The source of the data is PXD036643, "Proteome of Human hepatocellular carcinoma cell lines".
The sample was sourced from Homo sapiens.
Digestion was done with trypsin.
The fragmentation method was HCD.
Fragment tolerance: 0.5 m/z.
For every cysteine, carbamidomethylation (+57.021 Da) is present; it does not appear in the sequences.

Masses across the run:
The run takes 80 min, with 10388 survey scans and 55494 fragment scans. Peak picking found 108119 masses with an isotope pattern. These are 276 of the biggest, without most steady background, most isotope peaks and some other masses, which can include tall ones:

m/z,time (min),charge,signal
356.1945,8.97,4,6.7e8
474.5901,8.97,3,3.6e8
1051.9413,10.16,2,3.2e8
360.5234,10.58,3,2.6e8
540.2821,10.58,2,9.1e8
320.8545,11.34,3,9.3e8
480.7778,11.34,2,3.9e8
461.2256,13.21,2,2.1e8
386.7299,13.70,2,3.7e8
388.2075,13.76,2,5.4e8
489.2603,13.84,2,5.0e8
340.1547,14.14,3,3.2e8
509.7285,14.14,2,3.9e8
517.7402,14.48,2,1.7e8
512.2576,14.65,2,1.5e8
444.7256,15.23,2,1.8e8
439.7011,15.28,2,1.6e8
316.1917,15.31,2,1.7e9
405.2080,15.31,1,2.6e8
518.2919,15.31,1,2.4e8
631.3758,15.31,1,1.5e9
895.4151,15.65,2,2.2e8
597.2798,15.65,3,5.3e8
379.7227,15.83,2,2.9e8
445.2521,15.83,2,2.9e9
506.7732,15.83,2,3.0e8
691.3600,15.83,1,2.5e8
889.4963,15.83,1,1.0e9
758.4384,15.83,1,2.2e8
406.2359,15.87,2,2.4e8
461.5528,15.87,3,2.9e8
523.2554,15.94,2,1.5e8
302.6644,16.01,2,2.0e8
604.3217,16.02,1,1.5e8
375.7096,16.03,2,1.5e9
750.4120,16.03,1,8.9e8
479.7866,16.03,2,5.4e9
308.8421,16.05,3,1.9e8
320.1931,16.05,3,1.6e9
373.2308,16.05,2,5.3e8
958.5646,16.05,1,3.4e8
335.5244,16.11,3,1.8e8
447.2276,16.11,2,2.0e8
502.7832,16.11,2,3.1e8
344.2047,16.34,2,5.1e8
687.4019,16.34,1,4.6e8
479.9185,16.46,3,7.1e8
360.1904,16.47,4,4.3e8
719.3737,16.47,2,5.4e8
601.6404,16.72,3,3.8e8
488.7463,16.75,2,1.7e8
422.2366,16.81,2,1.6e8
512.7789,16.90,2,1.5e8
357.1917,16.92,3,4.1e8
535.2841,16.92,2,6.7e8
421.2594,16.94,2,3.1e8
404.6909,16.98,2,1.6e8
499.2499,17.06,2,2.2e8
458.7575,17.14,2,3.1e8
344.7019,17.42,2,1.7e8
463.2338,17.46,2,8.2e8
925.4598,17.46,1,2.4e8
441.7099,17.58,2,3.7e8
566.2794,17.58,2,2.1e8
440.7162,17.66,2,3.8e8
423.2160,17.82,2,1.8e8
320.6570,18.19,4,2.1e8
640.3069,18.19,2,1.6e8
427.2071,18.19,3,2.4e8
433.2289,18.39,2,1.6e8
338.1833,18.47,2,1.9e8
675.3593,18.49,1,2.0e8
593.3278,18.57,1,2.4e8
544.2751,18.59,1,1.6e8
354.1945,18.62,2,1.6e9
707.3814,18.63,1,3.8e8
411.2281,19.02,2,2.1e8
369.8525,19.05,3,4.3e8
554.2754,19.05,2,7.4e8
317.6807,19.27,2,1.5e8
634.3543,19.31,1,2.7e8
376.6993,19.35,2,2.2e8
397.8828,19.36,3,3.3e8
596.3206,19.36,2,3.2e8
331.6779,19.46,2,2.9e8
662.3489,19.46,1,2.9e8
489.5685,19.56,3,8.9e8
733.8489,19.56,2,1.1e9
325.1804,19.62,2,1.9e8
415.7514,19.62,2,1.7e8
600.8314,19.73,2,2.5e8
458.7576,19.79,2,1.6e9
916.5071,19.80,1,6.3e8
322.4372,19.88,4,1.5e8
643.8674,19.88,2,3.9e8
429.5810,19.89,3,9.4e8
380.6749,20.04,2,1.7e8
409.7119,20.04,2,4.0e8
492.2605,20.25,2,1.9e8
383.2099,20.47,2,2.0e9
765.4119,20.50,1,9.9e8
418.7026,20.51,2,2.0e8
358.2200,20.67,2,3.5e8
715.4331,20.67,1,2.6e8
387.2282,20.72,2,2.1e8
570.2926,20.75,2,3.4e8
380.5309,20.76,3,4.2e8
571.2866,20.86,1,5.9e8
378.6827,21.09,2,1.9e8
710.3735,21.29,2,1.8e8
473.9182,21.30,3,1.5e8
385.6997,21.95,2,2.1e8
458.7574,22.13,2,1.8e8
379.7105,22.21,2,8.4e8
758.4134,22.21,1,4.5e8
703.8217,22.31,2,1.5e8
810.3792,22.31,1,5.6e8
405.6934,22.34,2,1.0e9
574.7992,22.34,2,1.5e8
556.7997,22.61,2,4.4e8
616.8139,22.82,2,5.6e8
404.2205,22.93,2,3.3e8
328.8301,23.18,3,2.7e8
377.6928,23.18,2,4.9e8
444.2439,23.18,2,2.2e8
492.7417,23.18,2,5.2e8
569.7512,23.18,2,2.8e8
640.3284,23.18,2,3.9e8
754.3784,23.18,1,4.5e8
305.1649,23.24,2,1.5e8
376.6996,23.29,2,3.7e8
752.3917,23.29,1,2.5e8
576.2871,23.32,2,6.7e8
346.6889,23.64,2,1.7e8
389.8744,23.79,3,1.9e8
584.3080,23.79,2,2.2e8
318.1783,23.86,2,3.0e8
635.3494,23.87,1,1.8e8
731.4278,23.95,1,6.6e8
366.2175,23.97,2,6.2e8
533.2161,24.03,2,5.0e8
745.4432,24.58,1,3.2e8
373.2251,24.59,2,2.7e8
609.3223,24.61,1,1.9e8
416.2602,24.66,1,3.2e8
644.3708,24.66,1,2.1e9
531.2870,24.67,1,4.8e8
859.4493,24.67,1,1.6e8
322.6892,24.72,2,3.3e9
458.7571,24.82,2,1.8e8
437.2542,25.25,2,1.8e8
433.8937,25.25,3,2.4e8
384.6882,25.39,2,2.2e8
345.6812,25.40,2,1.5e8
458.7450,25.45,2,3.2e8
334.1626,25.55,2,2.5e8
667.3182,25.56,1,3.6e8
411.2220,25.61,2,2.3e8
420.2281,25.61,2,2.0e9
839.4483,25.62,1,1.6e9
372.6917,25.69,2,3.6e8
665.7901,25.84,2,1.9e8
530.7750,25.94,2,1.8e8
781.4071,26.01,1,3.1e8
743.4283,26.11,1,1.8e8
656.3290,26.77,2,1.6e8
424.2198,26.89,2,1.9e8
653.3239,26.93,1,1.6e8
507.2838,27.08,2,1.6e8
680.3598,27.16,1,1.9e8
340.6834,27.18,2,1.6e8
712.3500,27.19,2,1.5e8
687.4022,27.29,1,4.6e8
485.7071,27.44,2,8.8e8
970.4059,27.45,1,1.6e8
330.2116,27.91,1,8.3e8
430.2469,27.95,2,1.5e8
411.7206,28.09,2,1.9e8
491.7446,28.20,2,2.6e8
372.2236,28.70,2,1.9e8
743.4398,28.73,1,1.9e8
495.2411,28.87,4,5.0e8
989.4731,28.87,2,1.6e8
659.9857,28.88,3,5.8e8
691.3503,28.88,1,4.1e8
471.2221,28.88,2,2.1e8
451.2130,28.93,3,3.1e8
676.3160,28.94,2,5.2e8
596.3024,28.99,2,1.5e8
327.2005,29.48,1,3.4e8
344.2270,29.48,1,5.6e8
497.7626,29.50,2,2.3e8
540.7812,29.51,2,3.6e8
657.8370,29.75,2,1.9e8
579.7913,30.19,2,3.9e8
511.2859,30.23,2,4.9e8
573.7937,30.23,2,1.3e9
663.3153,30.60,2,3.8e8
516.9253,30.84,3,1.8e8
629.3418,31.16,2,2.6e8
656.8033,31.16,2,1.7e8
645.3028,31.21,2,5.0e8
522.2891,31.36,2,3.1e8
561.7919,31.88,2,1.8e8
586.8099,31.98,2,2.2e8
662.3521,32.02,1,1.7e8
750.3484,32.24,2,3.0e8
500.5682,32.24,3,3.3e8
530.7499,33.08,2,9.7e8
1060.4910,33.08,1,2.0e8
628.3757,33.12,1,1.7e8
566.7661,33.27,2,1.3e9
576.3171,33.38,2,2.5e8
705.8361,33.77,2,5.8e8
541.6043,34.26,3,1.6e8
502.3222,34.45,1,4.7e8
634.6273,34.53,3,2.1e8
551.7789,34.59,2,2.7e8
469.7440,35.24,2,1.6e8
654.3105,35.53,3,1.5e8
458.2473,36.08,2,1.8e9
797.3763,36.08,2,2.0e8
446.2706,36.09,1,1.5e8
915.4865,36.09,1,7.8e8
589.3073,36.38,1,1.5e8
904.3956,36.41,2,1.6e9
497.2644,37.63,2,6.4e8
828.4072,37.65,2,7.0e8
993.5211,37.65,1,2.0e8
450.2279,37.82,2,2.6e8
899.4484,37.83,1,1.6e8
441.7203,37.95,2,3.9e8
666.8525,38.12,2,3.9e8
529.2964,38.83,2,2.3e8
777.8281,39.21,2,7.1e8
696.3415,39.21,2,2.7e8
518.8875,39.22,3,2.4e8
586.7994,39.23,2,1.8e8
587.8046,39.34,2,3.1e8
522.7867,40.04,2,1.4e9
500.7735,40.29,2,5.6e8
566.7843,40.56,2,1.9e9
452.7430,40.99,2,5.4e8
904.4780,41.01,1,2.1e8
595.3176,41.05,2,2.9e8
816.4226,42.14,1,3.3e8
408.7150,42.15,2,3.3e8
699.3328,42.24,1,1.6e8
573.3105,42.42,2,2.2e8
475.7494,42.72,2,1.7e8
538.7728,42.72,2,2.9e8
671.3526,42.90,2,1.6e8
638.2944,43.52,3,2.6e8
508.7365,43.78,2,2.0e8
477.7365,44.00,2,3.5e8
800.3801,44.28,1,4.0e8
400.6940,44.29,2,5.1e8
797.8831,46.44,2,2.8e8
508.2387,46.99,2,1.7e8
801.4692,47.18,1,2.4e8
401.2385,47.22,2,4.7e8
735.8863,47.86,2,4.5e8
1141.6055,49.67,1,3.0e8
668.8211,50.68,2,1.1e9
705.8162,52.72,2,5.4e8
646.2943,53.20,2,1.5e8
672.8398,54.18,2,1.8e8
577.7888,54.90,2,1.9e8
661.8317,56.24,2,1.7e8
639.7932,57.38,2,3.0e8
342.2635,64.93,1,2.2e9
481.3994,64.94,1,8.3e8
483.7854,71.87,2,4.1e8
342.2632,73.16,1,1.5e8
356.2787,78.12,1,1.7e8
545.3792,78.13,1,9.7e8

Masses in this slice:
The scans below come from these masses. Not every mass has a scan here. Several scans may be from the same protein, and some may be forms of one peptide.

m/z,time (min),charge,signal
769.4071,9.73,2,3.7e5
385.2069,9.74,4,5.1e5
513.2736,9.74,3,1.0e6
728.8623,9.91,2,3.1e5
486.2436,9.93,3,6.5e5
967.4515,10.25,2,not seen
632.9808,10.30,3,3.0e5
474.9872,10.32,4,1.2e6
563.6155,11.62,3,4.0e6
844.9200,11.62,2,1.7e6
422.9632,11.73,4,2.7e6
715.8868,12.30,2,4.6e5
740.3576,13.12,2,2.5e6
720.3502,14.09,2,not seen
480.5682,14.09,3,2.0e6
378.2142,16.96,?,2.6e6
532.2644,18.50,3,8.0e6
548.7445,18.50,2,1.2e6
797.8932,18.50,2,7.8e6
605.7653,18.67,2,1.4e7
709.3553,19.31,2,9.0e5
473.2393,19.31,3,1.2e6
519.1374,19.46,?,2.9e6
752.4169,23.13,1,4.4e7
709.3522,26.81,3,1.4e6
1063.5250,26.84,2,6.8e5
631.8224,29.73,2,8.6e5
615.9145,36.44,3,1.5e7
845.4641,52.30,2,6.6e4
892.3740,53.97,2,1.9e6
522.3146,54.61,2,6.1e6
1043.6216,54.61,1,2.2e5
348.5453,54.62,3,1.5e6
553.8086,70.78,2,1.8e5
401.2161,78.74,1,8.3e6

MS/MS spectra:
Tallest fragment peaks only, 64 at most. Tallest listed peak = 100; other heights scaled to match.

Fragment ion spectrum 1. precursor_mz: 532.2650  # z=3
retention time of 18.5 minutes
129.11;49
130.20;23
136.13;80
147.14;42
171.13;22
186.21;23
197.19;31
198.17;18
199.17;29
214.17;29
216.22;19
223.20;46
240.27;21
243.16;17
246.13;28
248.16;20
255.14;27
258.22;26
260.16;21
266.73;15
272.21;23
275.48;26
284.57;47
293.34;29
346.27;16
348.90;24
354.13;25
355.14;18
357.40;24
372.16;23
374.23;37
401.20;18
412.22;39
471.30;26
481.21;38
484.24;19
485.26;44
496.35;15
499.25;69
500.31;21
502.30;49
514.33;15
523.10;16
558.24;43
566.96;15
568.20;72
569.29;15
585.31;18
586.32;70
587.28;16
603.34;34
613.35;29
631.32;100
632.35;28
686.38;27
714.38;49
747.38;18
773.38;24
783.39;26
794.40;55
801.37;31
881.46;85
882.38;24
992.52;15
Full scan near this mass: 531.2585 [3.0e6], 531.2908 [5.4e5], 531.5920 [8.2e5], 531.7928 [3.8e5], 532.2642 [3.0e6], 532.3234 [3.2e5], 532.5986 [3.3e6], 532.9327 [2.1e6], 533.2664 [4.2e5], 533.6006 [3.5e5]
What each peak is:
mz,ion
147.14,y1 +K
260.16,y2 +I
374.23,y3 +N
502.30,y4 +Q
631.32,y5 +E
794.40,y6 +Y
881.46,y7 +S
214.17,b2 +GR
412.22,b4 +PT
499.25,b5 +S
586.32,b6 +S
714.38,b7 +Q
801.37,b8 +S
401.20,b8^2+
129.11,y1-H2O
243.16,y2-NH3
484.24,y4-H2O
613.35,y5-H2O
496.35,y8-H2O^2+
481.21,b5-H2O
348.90,b7-H2O^2+
783.39,b8-H2O
186.21,a2
471.30,a5
136.13,immonium Y
500.31,b5 M+1
587.28,b6 M+1
632.35,y5 M+1
882.38,y7 M+1
Peptide: GRPTSSQSYEQNIK, 99%
From: Eukaryotic translation initiation factor 4E type 2 (EIF4E2, O60573)

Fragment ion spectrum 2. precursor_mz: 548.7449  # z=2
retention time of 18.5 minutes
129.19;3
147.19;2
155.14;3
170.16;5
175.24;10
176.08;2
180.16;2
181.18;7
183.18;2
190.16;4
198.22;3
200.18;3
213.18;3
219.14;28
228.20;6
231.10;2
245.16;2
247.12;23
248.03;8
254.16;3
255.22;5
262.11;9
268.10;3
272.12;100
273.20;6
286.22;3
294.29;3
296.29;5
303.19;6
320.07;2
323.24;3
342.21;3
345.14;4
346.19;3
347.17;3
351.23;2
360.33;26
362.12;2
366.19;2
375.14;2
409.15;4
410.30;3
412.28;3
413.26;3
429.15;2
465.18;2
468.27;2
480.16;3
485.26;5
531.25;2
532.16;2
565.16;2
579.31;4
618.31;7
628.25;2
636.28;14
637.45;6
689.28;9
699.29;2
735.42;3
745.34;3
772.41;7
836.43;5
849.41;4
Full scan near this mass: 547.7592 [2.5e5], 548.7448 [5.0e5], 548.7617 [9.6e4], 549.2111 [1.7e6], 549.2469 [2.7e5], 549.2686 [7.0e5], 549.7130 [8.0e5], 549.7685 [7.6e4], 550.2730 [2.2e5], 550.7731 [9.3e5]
What each peak is:
mz,ion
147.19,y1 +K
294.29,y2 +F
351.23,y3 +G
465.18,y5 +GG
262.11,y6^2+ +G
579.31,y7 +G
636.28,y8 +G
735.42,y9 +V
849.41,y10 +N
248.03,b2 +SC
362.12,b3 +N
689.28,b8
345.14,b3-NH3
637.45,y8 M+1
Peptide: SCNVGGGGGGFK, 90%
From: 7SK snRNA methylphosphate capping enzyme (MEPCE, Q7L2J0)

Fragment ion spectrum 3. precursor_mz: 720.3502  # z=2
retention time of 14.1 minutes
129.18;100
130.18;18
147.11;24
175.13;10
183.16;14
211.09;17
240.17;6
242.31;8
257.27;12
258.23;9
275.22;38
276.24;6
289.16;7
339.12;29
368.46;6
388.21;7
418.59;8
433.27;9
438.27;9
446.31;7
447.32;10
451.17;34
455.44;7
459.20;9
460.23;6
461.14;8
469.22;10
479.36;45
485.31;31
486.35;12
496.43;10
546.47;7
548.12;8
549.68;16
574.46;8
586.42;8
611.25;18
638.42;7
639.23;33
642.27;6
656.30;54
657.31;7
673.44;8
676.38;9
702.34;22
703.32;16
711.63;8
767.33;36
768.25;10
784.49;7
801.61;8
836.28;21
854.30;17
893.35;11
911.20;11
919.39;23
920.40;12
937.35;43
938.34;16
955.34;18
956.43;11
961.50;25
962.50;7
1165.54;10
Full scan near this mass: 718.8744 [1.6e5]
What each peak is:
mz,ion
147.11,y1 +K
275.22,y2 +K
388.21,y3 +L
485.31,y4 +P
586.42,y5 +T
673.44,y6 +S
801.61,y7 +Q
961.50,y8 +C
479.36,b4
639.23,b5 +C
767.33,b6 +Q
854.30,b7 +S
955.34,b8 +T
1165.54,b10 +PL
129.18,y1-H2O
257.27,y2-H2O
784.49,y7-NH3
461.14,b4-H2O
836.28,b7-H2O
937.35,b8-H2O
451.17,a4
611.25,a5
486.35,y4 M+1
768.25,b6 M+1
956.43,b8 M+1
962.50,y8 M+1
Peptide: [-17.0265]-QETHCQSTPLKK, 99%
From: Anillin (ANLN, Q9NQW6)

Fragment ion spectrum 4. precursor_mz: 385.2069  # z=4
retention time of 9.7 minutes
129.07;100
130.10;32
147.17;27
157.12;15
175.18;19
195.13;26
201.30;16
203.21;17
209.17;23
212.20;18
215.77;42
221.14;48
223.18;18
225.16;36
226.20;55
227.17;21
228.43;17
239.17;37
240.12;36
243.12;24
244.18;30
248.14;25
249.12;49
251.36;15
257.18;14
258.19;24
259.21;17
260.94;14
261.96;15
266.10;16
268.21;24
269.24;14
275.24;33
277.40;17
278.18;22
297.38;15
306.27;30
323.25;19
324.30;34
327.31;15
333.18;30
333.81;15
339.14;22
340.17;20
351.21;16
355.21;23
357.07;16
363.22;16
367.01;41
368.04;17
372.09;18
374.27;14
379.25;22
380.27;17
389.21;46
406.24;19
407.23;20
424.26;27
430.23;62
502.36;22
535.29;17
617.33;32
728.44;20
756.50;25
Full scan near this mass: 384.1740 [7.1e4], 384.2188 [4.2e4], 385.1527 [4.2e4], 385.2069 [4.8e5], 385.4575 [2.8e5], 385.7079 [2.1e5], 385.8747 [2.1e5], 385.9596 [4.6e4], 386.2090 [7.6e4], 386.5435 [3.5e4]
What each peak is:
mz,ion
147.17,y1 +K
275.24,y2 +K
389.21,y3 +N
502.36,y4 +L
617.33,y5 +D
379.25,b3 +LQH
333.18,b6^2+ +GTQ
129.07,y1-H2O
257.18,y2-H2O
258.19,y2-NH3
351.21,a3
Peptide: LQHGTQQQDLNKK, 99%
From: Telomeric repeat-binding factor 1 (TERF1, P54274)

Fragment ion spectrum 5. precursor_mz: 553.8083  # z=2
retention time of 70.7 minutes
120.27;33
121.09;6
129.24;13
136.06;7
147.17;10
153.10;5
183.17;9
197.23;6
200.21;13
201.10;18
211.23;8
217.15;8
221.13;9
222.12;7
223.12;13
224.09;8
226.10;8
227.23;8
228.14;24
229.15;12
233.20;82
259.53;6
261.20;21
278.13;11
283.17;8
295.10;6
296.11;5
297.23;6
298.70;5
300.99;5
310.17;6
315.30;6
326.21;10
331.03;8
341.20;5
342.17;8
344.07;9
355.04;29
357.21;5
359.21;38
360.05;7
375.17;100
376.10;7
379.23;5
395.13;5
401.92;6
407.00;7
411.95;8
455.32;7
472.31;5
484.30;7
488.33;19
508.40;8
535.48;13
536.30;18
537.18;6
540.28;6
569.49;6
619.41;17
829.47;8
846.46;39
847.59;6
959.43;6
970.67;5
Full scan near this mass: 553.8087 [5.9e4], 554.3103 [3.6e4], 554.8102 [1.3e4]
What each peak is:
mz,ion
147.17,y1 +K
278.13,y2 +M
619.41,y5 +MLP
310.17,y5^2+
846.46,y7 +NL
261.20,b2 +FI
829.47,b7
233.20,a2
375.17,y3 or b3
488.33,y4 or b4
847.59,y7 M+1
Peptide: FINLMLPMK, 99%
From: DNA-dependent protein kinase catalytic subunit (PRKDC, P78527)

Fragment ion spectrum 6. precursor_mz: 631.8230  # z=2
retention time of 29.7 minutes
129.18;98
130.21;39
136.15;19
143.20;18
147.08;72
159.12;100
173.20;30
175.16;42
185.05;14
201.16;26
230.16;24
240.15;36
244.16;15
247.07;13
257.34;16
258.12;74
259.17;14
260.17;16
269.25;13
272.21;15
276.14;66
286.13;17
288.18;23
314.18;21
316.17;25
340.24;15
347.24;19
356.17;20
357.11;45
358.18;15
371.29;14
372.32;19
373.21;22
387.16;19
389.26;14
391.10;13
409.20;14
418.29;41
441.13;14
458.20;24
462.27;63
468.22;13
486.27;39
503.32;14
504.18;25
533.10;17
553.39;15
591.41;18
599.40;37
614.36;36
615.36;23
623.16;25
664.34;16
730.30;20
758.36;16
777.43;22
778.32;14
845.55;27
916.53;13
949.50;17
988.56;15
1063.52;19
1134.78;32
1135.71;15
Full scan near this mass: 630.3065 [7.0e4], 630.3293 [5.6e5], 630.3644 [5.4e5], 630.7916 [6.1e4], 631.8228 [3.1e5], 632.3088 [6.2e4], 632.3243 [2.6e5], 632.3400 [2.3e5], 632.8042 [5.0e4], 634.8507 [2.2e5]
What each peak is:
mz,ion
147.08,y1 +K
276.14,y2 +E
347.24,y3 +A
418.29,y4 +A
533.10,y5 +D
664.34,y6 +M
777.43,y7 +L
389.26,y7^2+
949.50,y9 +TA
1134.78,y12 +GGA
314.18,b4
486.27,b6 +TA
599.40,b7 +L
730.30,b8 +M
845.55,b9 +D
916.53,b10 +A
129.18,y1-H2O
468.22,b6-H2O
286.13,a4
387.16,a5
623.16,parent-H2O^2+
1135.71,y12 M+1
Peptide: KGGATALMDAAEK, 99%
From: 2-5A-dependent ribonuclease (RNASEL, Q05823)

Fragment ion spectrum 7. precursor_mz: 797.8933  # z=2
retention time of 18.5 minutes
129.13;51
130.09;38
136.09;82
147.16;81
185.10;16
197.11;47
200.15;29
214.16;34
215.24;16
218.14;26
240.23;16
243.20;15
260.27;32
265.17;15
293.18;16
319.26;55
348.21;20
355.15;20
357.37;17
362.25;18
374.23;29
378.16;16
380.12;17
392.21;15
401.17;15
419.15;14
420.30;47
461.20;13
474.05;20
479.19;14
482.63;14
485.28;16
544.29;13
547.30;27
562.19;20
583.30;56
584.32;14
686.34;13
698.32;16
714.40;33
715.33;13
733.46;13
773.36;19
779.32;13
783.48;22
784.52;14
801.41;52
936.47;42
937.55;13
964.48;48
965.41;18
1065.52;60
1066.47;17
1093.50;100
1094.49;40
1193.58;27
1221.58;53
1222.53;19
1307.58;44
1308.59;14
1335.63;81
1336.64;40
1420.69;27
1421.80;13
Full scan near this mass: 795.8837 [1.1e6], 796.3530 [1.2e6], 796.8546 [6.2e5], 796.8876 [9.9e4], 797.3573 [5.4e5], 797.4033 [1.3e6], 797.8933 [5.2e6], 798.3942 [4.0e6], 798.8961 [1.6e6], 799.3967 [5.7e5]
Same neutral mass as scan 1, in a different charge state and at about the same time. The peaks in common include that scan's b2, b7, b8, y1, y2 and y3.
What each peak is:
mz,ion
147.16,y1 +K
260.27,y2 +I
374.23,y3 +N
214.16,b2 +GR
714.40,b7
801.41,b8 +S
964.48,b9 +Y
1093.50,b10 +E
547.30,b10^2+
1221.58,b11 +Q
1335.63,b12 +N
129.13,y1-H2O
243.20,y2-NH3
485.28,y4-NH3
197.11,b2-NH3
293.18,b3-H2O
783.48,b8-H2O
686.34,a7
1193.58,a11
1420.69,a13
136.09,immonium Y
715.33,b7 M+1
784.52,b8-H2O M+1
965.41,b9 M+1
1094.49,b10 M+1
1222.53,b11 M+1
1336.64,b12 M+1
Peptide: GRPTSSQSYEQNIK, 99%
From: Eukaryotic translation initiation factor 4E type 2 (EIF4E2, O60573)

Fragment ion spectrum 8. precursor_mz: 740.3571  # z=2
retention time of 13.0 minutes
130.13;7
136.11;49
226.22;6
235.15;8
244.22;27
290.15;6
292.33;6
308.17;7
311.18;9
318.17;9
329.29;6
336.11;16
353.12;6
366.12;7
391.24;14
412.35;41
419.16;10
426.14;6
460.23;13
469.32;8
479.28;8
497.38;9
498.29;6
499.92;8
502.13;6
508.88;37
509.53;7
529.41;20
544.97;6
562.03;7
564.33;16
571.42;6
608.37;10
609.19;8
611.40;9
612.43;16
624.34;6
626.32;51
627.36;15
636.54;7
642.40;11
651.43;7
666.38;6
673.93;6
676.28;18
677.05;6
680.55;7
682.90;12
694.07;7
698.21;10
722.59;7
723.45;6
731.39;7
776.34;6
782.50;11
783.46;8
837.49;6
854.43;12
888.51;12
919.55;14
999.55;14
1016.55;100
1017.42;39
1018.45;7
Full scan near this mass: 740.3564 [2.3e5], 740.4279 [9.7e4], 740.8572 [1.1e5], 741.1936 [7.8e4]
What each peak is:
mz,ion
529.41,y7
626.32,y8 +P
782.50,y9 +R
919.55,y10 +H
460.23,y10^2+
1016.55,y11 +P
508.88,y11^2+
682.90,y14^2+ +GYQ
336.11,b3 +N[+0.9840]GY
698.21,b6 +QPH
854.43,b7 +R
130.13,y1-NH3
244.22,y3-NH3
608.37,y8-H2O
999.55,y11-NH3
837.49,b7-NH3
308.17,a3
318.17,y4 or b3-H2O
731.39,parent-H2O^2+
136.11,immonium Y
627.36,y8 M+1
1017.42,y11 M+1
Peptide: N[+0.9840]GYQPHRPPGGGGGK, 99%
From: 7SK snRNA methylphosphate capping enzyme (MEPCE, Q7L2J0)

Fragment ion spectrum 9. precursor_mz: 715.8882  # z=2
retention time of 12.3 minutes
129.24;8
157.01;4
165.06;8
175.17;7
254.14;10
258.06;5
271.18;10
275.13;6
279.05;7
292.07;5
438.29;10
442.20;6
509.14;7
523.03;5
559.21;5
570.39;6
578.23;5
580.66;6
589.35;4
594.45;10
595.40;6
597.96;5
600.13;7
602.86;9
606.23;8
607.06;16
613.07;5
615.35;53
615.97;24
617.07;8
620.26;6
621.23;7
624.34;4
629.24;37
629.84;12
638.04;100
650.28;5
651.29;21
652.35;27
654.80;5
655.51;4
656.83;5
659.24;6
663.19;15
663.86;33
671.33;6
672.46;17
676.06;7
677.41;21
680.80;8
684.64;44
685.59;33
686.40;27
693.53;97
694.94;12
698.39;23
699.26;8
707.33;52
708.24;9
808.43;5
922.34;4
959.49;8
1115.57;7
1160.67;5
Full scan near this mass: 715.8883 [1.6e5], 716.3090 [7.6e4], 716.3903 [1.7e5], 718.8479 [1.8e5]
What each peak is: -
Peptide: no reliable match

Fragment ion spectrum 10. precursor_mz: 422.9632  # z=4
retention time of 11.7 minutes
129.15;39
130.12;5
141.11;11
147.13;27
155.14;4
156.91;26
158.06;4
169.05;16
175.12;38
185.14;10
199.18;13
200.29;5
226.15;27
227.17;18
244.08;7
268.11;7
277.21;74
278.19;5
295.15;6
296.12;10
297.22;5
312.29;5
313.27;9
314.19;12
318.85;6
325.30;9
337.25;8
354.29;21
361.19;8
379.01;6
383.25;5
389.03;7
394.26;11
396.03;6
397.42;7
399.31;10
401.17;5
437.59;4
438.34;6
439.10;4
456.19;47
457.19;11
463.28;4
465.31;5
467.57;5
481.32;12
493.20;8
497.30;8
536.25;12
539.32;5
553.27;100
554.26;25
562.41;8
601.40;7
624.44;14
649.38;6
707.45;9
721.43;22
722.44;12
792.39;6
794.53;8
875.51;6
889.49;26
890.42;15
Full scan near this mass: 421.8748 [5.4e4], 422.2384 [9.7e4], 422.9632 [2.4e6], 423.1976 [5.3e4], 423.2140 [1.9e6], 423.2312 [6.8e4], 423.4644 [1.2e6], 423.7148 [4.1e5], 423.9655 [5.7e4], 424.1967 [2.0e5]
What each peak is:
mz,ion
312.29,y2 +HR
399.31,y3 +S
456.19,y4 +G
553.27,y5 +P
277.21,y5^2+
624.44,y6 +A
721.43,y7 +P
361.19,y7^2+
889.49,y9 +PA
601.40,y12^2+ +SPK
295.15,y2-NH3
536.25,y5-NH3
244.08,b3-H2O
147.13,a2
175.12,y1 or b2
457.19,y4 M+1
554.26,y5 M+1
722.44,y7 M+1
890.42,y9 M+1
Peptide: SSSPESPKPAPAPGSHR, 99%
From: Serine/arginine repetitive matrix protein 2 (SRRM2, Q9UQ35)

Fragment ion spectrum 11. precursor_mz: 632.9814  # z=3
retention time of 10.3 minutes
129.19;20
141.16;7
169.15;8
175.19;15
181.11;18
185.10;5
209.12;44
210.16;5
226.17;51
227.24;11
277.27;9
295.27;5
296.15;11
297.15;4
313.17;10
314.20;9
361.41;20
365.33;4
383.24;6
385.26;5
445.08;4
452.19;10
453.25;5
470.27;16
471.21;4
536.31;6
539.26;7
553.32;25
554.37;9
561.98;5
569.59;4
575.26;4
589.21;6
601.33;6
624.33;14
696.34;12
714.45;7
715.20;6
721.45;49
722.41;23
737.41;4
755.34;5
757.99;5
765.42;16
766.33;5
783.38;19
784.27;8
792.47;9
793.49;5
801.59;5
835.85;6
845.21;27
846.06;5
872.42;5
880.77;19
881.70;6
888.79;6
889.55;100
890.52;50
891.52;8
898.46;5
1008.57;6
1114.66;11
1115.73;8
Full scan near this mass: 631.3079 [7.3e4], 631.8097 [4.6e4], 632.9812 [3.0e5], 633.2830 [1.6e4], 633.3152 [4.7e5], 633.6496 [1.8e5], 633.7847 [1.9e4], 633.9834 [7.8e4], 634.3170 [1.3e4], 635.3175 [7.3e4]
Compared with scan 10, this peptide measures about 208.10 Da heavier. Recurring here: that scan's y5, y5^2+, y6, y7, y7^2+, y9 and y12^2+.
What each peak is:
mz,ion
175.19,y1 +R
553.32,y5
277.27,y5^2+
624.33,y6 +A
721.45,y7 +P
361.41,y7^2+
792.47,y8 +A
889.55,y9 +P
1114.66,y11 +PK
601.33,y12^2+ +S
714.45,y14^2+ +PE
757.99,y15^2+ +S
801.59,y16^2+ +S
845.21,y17^2+ +S
880.77,y18^2+ +A
209.12,b2 +HA
296.15,b3 +S
383.24,b4 +S
470.27,b5 +S
696.34,b7 +PE
783.38,b8 +S
1008.57,b10 +PK
295.27,y2-NH3
536.31,y5-NH3
452.19,b5-H2O
765.42,b8-H2O
181.11,a2
539.26,a6
755.34,a8
471.21,b5 M+1
554.37,y5 M+1
722.41,y7 M+1
766.33,b8-H2O M+1
784.27,b8 M+1
890.52,y9 M+1
1115.73,y11 M+1
Peptide: HASSSPESPKPAPAPGSHR, 99%
From: Serine/arginine repetitive matrix protein 2 (SRRM2, Q9UQ35)

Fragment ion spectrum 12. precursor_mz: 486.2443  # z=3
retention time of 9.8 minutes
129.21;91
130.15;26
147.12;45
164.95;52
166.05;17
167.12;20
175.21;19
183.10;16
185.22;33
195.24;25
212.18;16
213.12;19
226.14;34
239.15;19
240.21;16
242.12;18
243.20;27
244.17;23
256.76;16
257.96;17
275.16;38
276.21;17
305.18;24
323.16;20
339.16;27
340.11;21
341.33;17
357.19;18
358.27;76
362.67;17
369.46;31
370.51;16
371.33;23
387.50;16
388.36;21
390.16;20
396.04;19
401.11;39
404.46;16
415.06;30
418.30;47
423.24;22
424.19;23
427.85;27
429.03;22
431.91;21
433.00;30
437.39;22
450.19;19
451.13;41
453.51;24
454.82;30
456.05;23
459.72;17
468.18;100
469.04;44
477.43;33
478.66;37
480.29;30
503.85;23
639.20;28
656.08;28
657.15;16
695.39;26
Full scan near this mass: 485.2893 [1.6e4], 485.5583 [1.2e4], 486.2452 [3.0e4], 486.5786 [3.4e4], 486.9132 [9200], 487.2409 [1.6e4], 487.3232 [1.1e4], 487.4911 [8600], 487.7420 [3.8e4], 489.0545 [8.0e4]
Relative to scan 3, the neutral mass is about 17.03 Da heavier. Recurring here: scan 3's y1, y2 and y3.
What each peak is:
mz,ion
147.12,y1 +K
275.16,y2 +K
388.36,y3 +L
401.11,y7^2+
257.96,b2 +QE
639.20,b5-NH3
480.29,parent-H2O^3+
Peptide: QETHCQSTPLKK, 98%
From: Anillin (ANLN, Q9NQW6)

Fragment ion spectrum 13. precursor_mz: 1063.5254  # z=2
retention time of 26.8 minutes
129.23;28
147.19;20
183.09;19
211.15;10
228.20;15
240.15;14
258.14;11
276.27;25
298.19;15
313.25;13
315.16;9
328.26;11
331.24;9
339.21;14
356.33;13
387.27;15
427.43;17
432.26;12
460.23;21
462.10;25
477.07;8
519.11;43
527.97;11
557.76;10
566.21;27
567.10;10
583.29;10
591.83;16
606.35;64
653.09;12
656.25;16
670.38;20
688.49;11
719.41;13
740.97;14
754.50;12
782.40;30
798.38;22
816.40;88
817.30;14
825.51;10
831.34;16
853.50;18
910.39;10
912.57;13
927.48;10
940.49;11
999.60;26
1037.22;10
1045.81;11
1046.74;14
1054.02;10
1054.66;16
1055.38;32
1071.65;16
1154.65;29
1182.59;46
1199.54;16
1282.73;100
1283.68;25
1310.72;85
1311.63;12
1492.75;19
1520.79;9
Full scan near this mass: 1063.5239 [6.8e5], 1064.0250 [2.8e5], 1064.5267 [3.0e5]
What each peak is:
mz,ion
147.19,y1 +K
276.27,y2 +E
462.10,y4 +GE
519.11,y5 +G
606.35,y6 +S
719.41,y7 +L
816.40,y8 +P
228.20,b2 +AR
356.33,b3 +Q
782.40,b7
853.50,b8 +A
940.49,b9 +S
1182.59,b11 +NQ
591.83,b11^2+
1310.72,b12 +Q
1520.79,b14 +PL
258.14,y2-H2O
387.27,y3-H2O
798.38,y8-H2O
927.48,y9-NH3
211.15,b2-NH3
339.21,b3-NH3
328.26,a3
754.50,a7
825.51,a8
912.57,a9
1154.65,a11
527.97,b10^2+ or y10-H2O^2+
1055.38,parent-NH3^2+
817.30,y8 M+1
1311.63,b12 M+1
Peptide: ARQPLSEASNQQPLSGGEEK, 99%
From: Anillin (ANLN, Q9NQW6)

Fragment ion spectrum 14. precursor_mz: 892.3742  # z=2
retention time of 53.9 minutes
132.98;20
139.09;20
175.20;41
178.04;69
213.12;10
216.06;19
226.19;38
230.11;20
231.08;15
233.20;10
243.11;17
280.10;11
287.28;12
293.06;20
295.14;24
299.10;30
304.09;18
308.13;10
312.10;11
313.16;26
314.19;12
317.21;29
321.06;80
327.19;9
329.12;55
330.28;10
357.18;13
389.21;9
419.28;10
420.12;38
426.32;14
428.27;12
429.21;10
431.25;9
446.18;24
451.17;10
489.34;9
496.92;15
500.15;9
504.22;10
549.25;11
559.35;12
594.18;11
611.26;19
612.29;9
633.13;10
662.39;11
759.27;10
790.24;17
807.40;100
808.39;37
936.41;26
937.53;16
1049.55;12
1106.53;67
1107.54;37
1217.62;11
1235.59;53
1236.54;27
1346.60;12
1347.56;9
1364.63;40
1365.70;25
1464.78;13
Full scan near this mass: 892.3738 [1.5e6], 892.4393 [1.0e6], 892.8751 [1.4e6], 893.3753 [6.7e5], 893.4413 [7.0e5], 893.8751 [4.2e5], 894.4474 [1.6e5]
What each peak is:
mz,ion
175.20,y1 +R
304.09,y2 +E
451.17,y3 +F
611.26,y4 +C
807.40,y6 +PV
936.41,y7 +E
1049.55,y8 +L
1106.53,y9 +G
1235.59,y10 +E
1364.63,y11 +E
321.06,b2 +CC
420.12,b3 +V
549.25,b4 +E
594.18,y4-NH3
1346.60,y11-H2O
132.98,a1
293.06,a2
612.29,y4 M+1
808.39,y6 M+1
937.53,y7 M+1
1107.54,y9 M+1
1236.54,y10 M+1
1365.70,y11 M+1
Peptide: CCVEEGLEPVCFER, 99%
From: Flavin-containing monooxygenase 5 (FMO5, P49326)

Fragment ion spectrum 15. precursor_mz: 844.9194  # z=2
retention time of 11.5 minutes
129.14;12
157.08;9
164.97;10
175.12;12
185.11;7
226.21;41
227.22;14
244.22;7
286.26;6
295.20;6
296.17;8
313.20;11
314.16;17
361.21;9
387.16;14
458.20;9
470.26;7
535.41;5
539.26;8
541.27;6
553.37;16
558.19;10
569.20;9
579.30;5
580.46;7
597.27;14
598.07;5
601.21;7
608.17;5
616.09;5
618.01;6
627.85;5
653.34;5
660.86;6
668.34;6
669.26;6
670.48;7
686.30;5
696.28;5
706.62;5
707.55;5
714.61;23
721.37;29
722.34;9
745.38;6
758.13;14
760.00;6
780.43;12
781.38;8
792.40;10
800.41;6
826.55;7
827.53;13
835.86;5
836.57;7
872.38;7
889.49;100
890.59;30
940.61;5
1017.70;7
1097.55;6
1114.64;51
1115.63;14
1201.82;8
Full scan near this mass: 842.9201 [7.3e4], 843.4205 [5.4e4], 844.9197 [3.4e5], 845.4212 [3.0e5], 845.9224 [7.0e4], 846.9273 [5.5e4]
The same neutral mass as scan 10, in a different charge state and at about the same time. The peaks in common include that scan's y5, y7 and y9.
What each peak is:
mz,ion
553.37,y5
721.37,y7 +PA
792.40,y8 +A
889.49,y9 +P
1017.70,y10 +K
1114.64,y11 +P
1201.82,y12 +S
714.61,y14^2+ +PE
800.41,b8
295.20,y2-NH3
872.38,y9-NH3
1097.55,y11-NH3
244.22,b3-H2O
470.26,b5-H2O
157.08,b2-H2O or y1-H2O
175.12,b2 or y1
558.19,b6-NH3 or y11^2+
758.13,y15^2+ or b16^2+
722.34,y7 M+1
890.59,y9 M+1
1115.63,y11 M+1
Peptide: SSSPESPKPAPAPGSHR, 99%
From: Serine/arginine repetitive matrix protein 2 (SRRM2, Q9UQ35)

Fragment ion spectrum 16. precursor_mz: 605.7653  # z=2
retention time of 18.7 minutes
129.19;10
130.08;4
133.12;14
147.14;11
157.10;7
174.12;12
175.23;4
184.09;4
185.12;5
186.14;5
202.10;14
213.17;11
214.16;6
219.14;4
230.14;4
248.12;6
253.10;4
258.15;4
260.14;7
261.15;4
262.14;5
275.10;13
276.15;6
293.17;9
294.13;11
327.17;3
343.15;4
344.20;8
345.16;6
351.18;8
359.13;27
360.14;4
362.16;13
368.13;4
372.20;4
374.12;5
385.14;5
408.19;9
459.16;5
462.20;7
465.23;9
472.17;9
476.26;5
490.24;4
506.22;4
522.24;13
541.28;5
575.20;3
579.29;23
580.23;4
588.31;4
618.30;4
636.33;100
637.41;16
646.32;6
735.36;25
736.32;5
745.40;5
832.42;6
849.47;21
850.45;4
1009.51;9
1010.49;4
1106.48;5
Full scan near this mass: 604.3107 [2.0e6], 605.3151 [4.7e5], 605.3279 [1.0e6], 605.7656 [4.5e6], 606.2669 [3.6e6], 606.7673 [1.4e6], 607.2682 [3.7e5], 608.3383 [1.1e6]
Compared with scan 2, this peptide measures about 114.04 Da heavier. The peaks in common include scan 2's y1, y2, y3, y5, y7, y8, y9 and y10. Shifted by that mass: that scan's b2 to 362.16 (b3 here), b3 to 476.26 (b4 here).
What each peak is:
mz,ion
147.14,y1 +K
294.13,y2 +F
351.18,y3 +G
408.19,y4 +G
465.23,y5 +G
522.24,y6 +G
579.29,y7 +G
636.33,y8 +G
735.36,y9 +V
849.47,y10 +N
1009.51,y11 +C
202.10,b2 +NS
362.16,b3 +C
476.26,b4 +N
575.20,b5 +V
129.19,y1-H2O
618.30,y8-H2O
184.09,b2-H2O
185.12,b2-NH3
344.20,b3-H2O
459.16,b4-NH3
174.12,a2
580.23,y7 M+1
637.41,y8 M+1
736.32,y9 M+1
850.45,y10 M+1
1010.49,y11 M+1
Peptide: NSCNVGGGGGGFK, 99%
From: 7SK snRNA methylphosphate capping enzyme (MEPCE, Q7L2J0)

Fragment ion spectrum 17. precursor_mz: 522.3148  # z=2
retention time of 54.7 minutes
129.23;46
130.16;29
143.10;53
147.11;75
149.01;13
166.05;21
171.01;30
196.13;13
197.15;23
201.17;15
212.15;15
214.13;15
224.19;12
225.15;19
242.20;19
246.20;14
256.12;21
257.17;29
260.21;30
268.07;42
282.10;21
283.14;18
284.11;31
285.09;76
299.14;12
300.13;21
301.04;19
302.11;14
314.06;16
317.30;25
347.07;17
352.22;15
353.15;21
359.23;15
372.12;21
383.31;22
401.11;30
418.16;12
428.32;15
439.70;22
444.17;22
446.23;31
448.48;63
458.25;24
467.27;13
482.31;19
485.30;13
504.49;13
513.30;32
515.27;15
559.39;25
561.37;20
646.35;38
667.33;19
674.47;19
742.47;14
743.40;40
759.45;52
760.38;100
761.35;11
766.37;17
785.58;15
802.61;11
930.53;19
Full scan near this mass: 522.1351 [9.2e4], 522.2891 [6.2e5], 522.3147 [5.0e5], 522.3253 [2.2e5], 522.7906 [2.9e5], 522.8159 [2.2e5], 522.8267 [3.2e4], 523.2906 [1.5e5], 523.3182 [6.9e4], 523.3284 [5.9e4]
What each peak is:
mz,ion
147.11,y1 +K
260.21,y2 +L
359.23,y3 +V
446.23,y4 +S
559.39,y5 +L
759.45,y7 +SI
285.09,b2 +FH
372.12,b3 +S
485.30,b4 +I
242.20,y2-H2O
742.47,y7-NH3
467.27,b4-H2O
667.33,b6-H2O
766.37,b7-H2O
257.17,a2
513.30,parent-H2O^2+
Peptide: FHSILSVLK, 99%
From: NAD(P)H-hydrate epimerase (NAXE, Q8NCW5)

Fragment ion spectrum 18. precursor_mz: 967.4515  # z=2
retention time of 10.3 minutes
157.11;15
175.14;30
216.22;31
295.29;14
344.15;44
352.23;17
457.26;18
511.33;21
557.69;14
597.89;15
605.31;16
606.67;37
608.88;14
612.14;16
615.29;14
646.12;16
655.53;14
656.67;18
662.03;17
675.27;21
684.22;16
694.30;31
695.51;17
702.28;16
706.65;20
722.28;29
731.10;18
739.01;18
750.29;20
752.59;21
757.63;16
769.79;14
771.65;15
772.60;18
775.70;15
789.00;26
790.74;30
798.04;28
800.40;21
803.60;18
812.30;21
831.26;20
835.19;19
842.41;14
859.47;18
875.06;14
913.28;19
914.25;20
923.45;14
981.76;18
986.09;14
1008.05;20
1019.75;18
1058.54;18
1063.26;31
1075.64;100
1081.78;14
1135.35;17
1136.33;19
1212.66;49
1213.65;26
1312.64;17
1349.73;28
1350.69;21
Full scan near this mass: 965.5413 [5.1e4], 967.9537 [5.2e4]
What each peak is:
mz,ion
175.14,y1 +R
511.33,y4 +AQH
803.60,y6 +YE
1075.64,y9 +GSQ
1212.66,y10 +H
606.67,y10^2+
1349.73,y11 +H
216.22,b2 +SQ
344.15,b3 +Q
457.26,b4 +L
859.47,b7 +QHH
157.11,y1-H2O
1058.54,y9-NH3
842.41,b7-NH3
1213.65,y10 M+1
1350.69,y11 M+1
Peptide: SQQLQHHGSQYEAQHR, 99%
From: Suppressor of tumorigenicity 7 protein (ST7, Q9NRC1)

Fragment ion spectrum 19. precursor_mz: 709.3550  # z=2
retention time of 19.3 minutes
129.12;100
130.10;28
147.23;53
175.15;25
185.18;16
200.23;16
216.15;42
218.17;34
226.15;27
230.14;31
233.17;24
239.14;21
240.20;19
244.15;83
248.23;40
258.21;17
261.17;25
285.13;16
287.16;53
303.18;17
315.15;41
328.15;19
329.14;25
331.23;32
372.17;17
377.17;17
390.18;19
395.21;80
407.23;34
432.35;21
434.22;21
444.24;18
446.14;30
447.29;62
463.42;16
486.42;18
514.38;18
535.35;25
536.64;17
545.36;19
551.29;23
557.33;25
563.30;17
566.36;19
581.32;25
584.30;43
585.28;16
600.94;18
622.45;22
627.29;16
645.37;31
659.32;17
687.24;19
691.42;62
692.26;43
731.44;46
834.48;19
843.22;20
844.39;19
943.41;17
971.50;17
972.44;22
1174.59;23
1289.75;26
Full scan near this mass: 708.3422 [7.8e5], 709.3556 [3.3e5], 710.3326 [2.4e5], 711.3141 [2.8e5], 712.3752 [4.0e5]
What each peak is:
mz,ion
147.23,y1 +K
218.17,y2 +A
447.29,y4 +TQ
584.30,y5 +H
731.44,y6 +F
972.44,y8 +QI
1174.59,y10 +SD
1289.75,y11 +D
645.37,y11^2+
244.15,b2 +KD
331.23,b3 +S
446.14,b4 +D
687.24,b6 +QI
834.48,b7 +F
971.50,b8 +H
486.42,b8^2+
600.94,b10^2+ +TQ
129.12,y1-H2O
200.23,y2-H2O
328.15,y3-H2O
329.14,y3-NH3
566.36,y5-H2O
226.15,b2-H2O
557.33,b5-NH3
216.15,a2
303.18,a3
659.32,a6
585.28,y5 M+1
Peptide: KDSDQIFHTQAK, 99%
From: Probable ATP-dependent RNA helicase DHX34 (DHX34, Q14147)

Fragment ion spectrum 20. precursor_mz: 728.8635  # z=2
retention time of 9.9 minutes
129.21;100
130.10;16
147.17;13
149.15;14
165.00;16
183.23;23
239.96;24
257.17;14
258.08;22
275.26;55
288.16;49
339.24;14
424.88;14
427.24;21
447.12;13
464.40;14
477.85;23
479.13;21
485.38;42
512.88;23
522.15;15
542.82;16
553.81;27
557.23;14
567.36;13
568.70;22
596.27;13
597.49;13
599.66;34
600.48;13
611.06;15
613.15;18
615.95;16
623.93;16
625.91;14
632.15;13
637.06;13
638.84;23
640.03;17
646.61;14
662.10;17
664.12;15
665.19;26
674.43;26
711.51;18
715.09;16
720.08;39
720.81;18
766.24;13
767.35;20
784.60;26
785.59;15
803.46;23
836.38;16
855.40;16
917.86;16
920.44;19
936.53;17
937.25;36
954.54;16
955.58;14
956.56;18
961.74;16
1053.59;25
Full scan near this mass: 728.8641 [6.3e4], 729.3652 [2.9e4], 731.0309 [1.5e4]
The same neutral mass as scan 12, in a different charge state and at about the same time. The peaks in common include scan 12's b2, y1 and y2.
What each peak is:
mz,ion
147.17,y1 +K
275.26,y2 +K
485.38,y4 +PL
961.74,y8
258.08,b2 +QE
129.21,y1-H2O
257.17,y2-H2O
479.13,b4-NH3
766.24,b6-H2O
767.35,b6-NH3
720.08,parent-H2O^2+
Peptide: QETHCQSTPLKK, 99%
From: Anillin (ANLN, Q9NQW6)

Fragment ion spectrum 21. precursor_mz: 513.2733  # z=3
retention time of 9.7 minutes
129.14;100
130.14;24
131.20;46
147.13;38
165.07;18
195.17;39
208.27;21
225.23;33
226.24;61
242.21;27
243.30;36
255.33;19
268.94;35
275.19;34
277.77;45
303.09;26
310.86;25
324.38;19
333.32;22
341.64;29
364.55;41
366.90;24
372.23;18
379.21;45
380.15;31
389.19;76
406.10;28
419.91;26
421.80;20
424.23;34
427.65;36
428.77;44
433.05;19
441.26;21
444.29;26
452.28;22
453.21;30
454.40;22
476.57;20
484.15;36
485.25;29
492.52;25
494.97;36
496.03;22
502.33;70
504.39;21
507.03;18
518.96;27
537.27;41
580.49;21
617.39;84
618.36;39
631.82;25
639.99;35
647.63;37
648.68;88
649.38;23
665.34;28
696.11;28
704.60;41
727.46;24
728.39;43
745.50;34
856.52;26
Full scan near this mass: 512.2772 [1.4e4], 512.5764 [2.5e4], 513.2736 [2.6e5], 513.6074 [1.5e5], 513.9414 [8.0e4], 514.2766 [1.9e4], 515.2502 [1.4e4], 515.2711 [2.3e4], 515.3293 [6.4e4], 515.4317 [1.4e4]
Same neutral mass as scan 4, in a different charge state and at about the same time. Recurring here: scan 4's b3, b6^2+, y1, y2, y3, y4 and y5.
What each peak is:
mz,ion
147.13,y1 +K
275.19,y2 +K
389.19,y3 +N
195.17,y3^2+
502.33,y4 +L
617.39,y5 +D
745.50,y6 +Q
580.49,y10^2+
648.68,y11^2+ +H
433.05,y11^3+
242.21,b2 +LQ
379.21,b3 +H
537.27,b5 +GT
665.34,b6 +Q
333.32,b6^2+
518.96,b9^2+ +QQD
129.14,y1-H2O
372.23,y3-NH3
727.46,y6-H2O
324.38,b6-H2O^2+
452.28,b8-H2O^2+
618.36,y5 M+1
Peptide: LQHGTQQQDLNKK, 99%
From: Telomeric repeat-binding factor 1 (TERF1, P54274)

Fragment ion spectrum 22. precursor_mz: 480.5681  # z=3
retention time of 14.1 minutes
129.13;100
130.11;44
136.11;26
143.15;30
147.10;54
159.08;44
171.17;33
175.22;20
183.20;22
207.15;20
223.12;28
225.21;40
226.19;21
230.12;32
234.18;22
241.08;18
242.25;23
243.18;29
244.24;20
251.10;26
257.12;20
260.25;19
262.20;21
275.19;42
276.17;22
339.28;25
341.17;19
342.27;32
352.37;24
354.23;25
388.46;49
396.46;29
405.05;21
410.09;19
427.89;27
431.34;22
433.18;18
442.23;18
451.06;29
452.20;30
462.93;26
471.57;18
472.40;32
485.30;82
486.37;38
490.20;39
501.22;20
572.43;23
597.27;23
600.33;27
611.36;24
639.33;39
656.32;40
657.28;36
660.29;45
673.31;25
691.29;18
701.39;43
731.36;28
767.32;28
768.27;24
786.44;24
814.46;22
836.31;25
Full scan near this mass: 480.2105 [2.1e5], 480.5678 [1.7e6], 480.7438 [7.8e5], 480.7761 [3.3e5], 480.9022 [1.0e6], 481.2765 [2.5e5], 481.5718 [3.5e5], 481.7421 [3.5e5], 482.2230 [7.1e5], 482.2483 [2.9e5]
The same neutral mass as scan 3, at another charge and at about the same time. Shared peaks include scan 3's b5, b6, y1, y2, y3, y4 and y6.
What each peak is:
mz,ion
147.10,y1 +K
275.19,y2 +K
388.46,y3 +L
485.30,y4 +P
673.31,y6 +ST
225.21,y6^3+
600.33,y10^2+
241.08,b2 +[-17.0265]-QE
342.27,b3 +T
639.33,b5 +HC
767.32,b6 +Q
427.89,b7^2+ +S
129.13,y1-H2O
223.12,b2-H2O
Peptide: [-17.0265]-QETHCQSTPLKK, 99%
From: Anillin (ANLN, Q9NQW6)

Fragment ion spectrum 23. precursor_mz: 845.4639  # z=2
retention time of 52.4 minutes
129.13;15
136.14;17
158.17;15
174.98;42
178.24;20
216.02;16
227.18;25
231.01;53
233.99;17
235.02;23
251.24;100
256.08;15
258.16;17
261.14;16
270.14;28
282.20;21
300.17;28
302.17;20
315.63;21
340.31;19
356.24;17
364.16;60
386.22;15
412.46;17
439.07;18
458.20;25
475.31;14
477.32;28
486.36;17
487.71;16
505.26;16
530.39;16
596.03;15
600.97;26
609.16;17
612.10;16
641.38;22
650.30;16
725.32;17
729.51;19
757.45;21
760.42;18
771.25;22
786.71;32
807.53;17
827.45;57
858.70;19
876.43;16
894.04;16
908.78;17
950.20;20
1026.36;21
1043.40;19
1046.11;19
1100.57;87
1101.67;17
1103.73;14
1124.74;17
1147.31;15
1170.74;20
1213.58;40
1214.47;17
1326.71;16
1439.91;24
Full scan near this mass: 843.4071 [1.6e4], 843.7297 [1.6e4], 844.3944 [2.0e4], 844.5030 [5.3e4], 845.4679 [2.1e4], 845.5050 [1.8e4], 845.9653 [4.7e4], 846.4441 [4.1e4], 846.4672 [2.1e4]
What each peak is:
mz,ion
174.98,y1 +R
475.31,y3 +HY
786.71,y6 +TPI
1043.40,y8 +PC
1100.57,y9 +G
1213.58,y10 +L
1326.71,y11 +L
1439.91,y12 +L
251.24,b2 +LH
364.16,b3 +L
477.32,b4 +L
158.17,y1-NH3
458.20,y3-NH3
136.14,immonium Y
1101.67,y9 M+1
1214.47,y10 M+1
Peptide: LHLLLGPCTPIHYR, 99%
From: Flavin-containing monooxygenase 5 (FMO5, P49326)

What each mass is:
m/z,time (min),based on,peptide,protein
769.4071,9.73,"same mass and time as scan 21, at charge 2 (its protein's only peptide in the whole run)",LQHGTQQQDLNKK,TERF1 (rests on one peptide)
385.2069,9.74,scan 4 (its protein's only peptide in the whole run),LQHGTQQQDLNKK,TERF1 (rests on one peptide)
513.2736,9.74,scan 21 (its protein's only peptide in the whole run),LQHGTQQQDLNKK,TERF1 (rests on one peptide)
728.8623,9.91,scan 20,QETHCQSTPLKK,ANLN
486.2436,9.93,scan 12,QETHCQSTPLKK,ANLN
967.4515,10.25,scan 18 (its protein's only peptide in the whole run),SQQLQHHGSQYEAQHR,ST7 (rests on one peptide)
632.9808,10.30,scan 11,HASSSPESPKPAPAPGSHR,SRRM2
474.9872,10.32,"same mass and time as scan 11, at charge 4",HASSSPESPKPAPAPGSHR,SRRM2
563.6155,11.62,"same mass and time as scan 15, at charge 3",SSSPESPKPAPAPGSHR,SRRM2
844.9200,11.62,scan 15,SSSPESPKPAPAPGSHR,SRRM2
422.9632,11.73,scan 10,SSSPESPKPAPAPGSHR,SRRM2
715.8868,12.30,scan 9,not assigned,-
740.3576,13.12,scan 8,N[+0.9840]GYQPHRPPGGGGGK,MEPCE
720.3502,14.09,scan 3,[-17.0265]-QETHCQSTPLKK,ANLN
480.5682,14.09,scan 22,[-17.0265]-QETHCQSTPLKK,ANLN
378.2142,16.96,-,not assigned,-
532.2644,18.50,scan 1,GRPTSSQSYEQNIK,EIF4E2
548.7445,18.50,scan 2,SCNVGGGGGGFK,MEPCE
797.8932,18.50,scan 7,GRPTSSQSYEQNIK,EIF4E2
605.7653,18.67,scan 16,NSCNVGGGGGGFK,MEPCE
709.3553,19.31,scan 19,KDSDQIFHTQAK,DHX34
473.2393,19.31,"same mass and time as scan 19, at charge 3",KDSDQIFHTQAK,DHX34
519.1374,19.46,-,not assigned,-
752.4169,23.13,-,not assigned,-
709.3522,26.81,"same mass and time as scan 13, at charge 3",ARQPLSEASNQQPLSGGEEK,ANLN
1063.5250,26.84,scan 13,ARQPLSEASNQQPLSGGEEK,ANLN
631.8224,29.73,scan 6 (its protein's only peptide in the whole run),KGGATALMDAAEK,RNASEL (rests on one peptide)
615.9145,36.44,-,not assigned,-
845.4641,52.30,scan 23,LHLLLGPCTPIHYR,FMO5
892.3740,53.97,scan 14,CCVEEGLEPVCFER,FMO5
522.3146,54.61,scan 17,FHSILSVLK,NAXE
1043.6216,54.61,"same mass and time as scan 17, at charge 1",FHSILSVLK,NAXE
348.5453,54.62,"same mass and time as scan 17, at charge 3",FHSILSVLK,NAXE
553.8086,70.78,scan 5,FINLMLPMK,PRKDC
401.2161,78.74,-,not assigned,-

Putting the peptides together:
- Scans 2, 8 and 16: 3 peptides of 7SK snRNA methylphosphate capping enzyme (MEPCE, Q7L2J0). These scans cover residues 134-148 and 151-163 of its 689 residues.
- Scans 3, 12, 13, 20 and 22: 2 peptides of Anillin (ANLN, Q9NQW6). These scans cover residues 40-59 and 465-476 of its 1124 residues.
- Scans 10, 11 and 15: 2 peptides of Serine/arginine repetitive matrix protein 2 (SRRM2, Q9UQ35). These scans cover residues 433-451 of its 2752 residues.
- Scans 14 and 23: 2 peptides of Flavin-containing monooxygenase 5 (FMO5, P49326). These scans cover residues 21-34 and 461-474 of its 533 residues.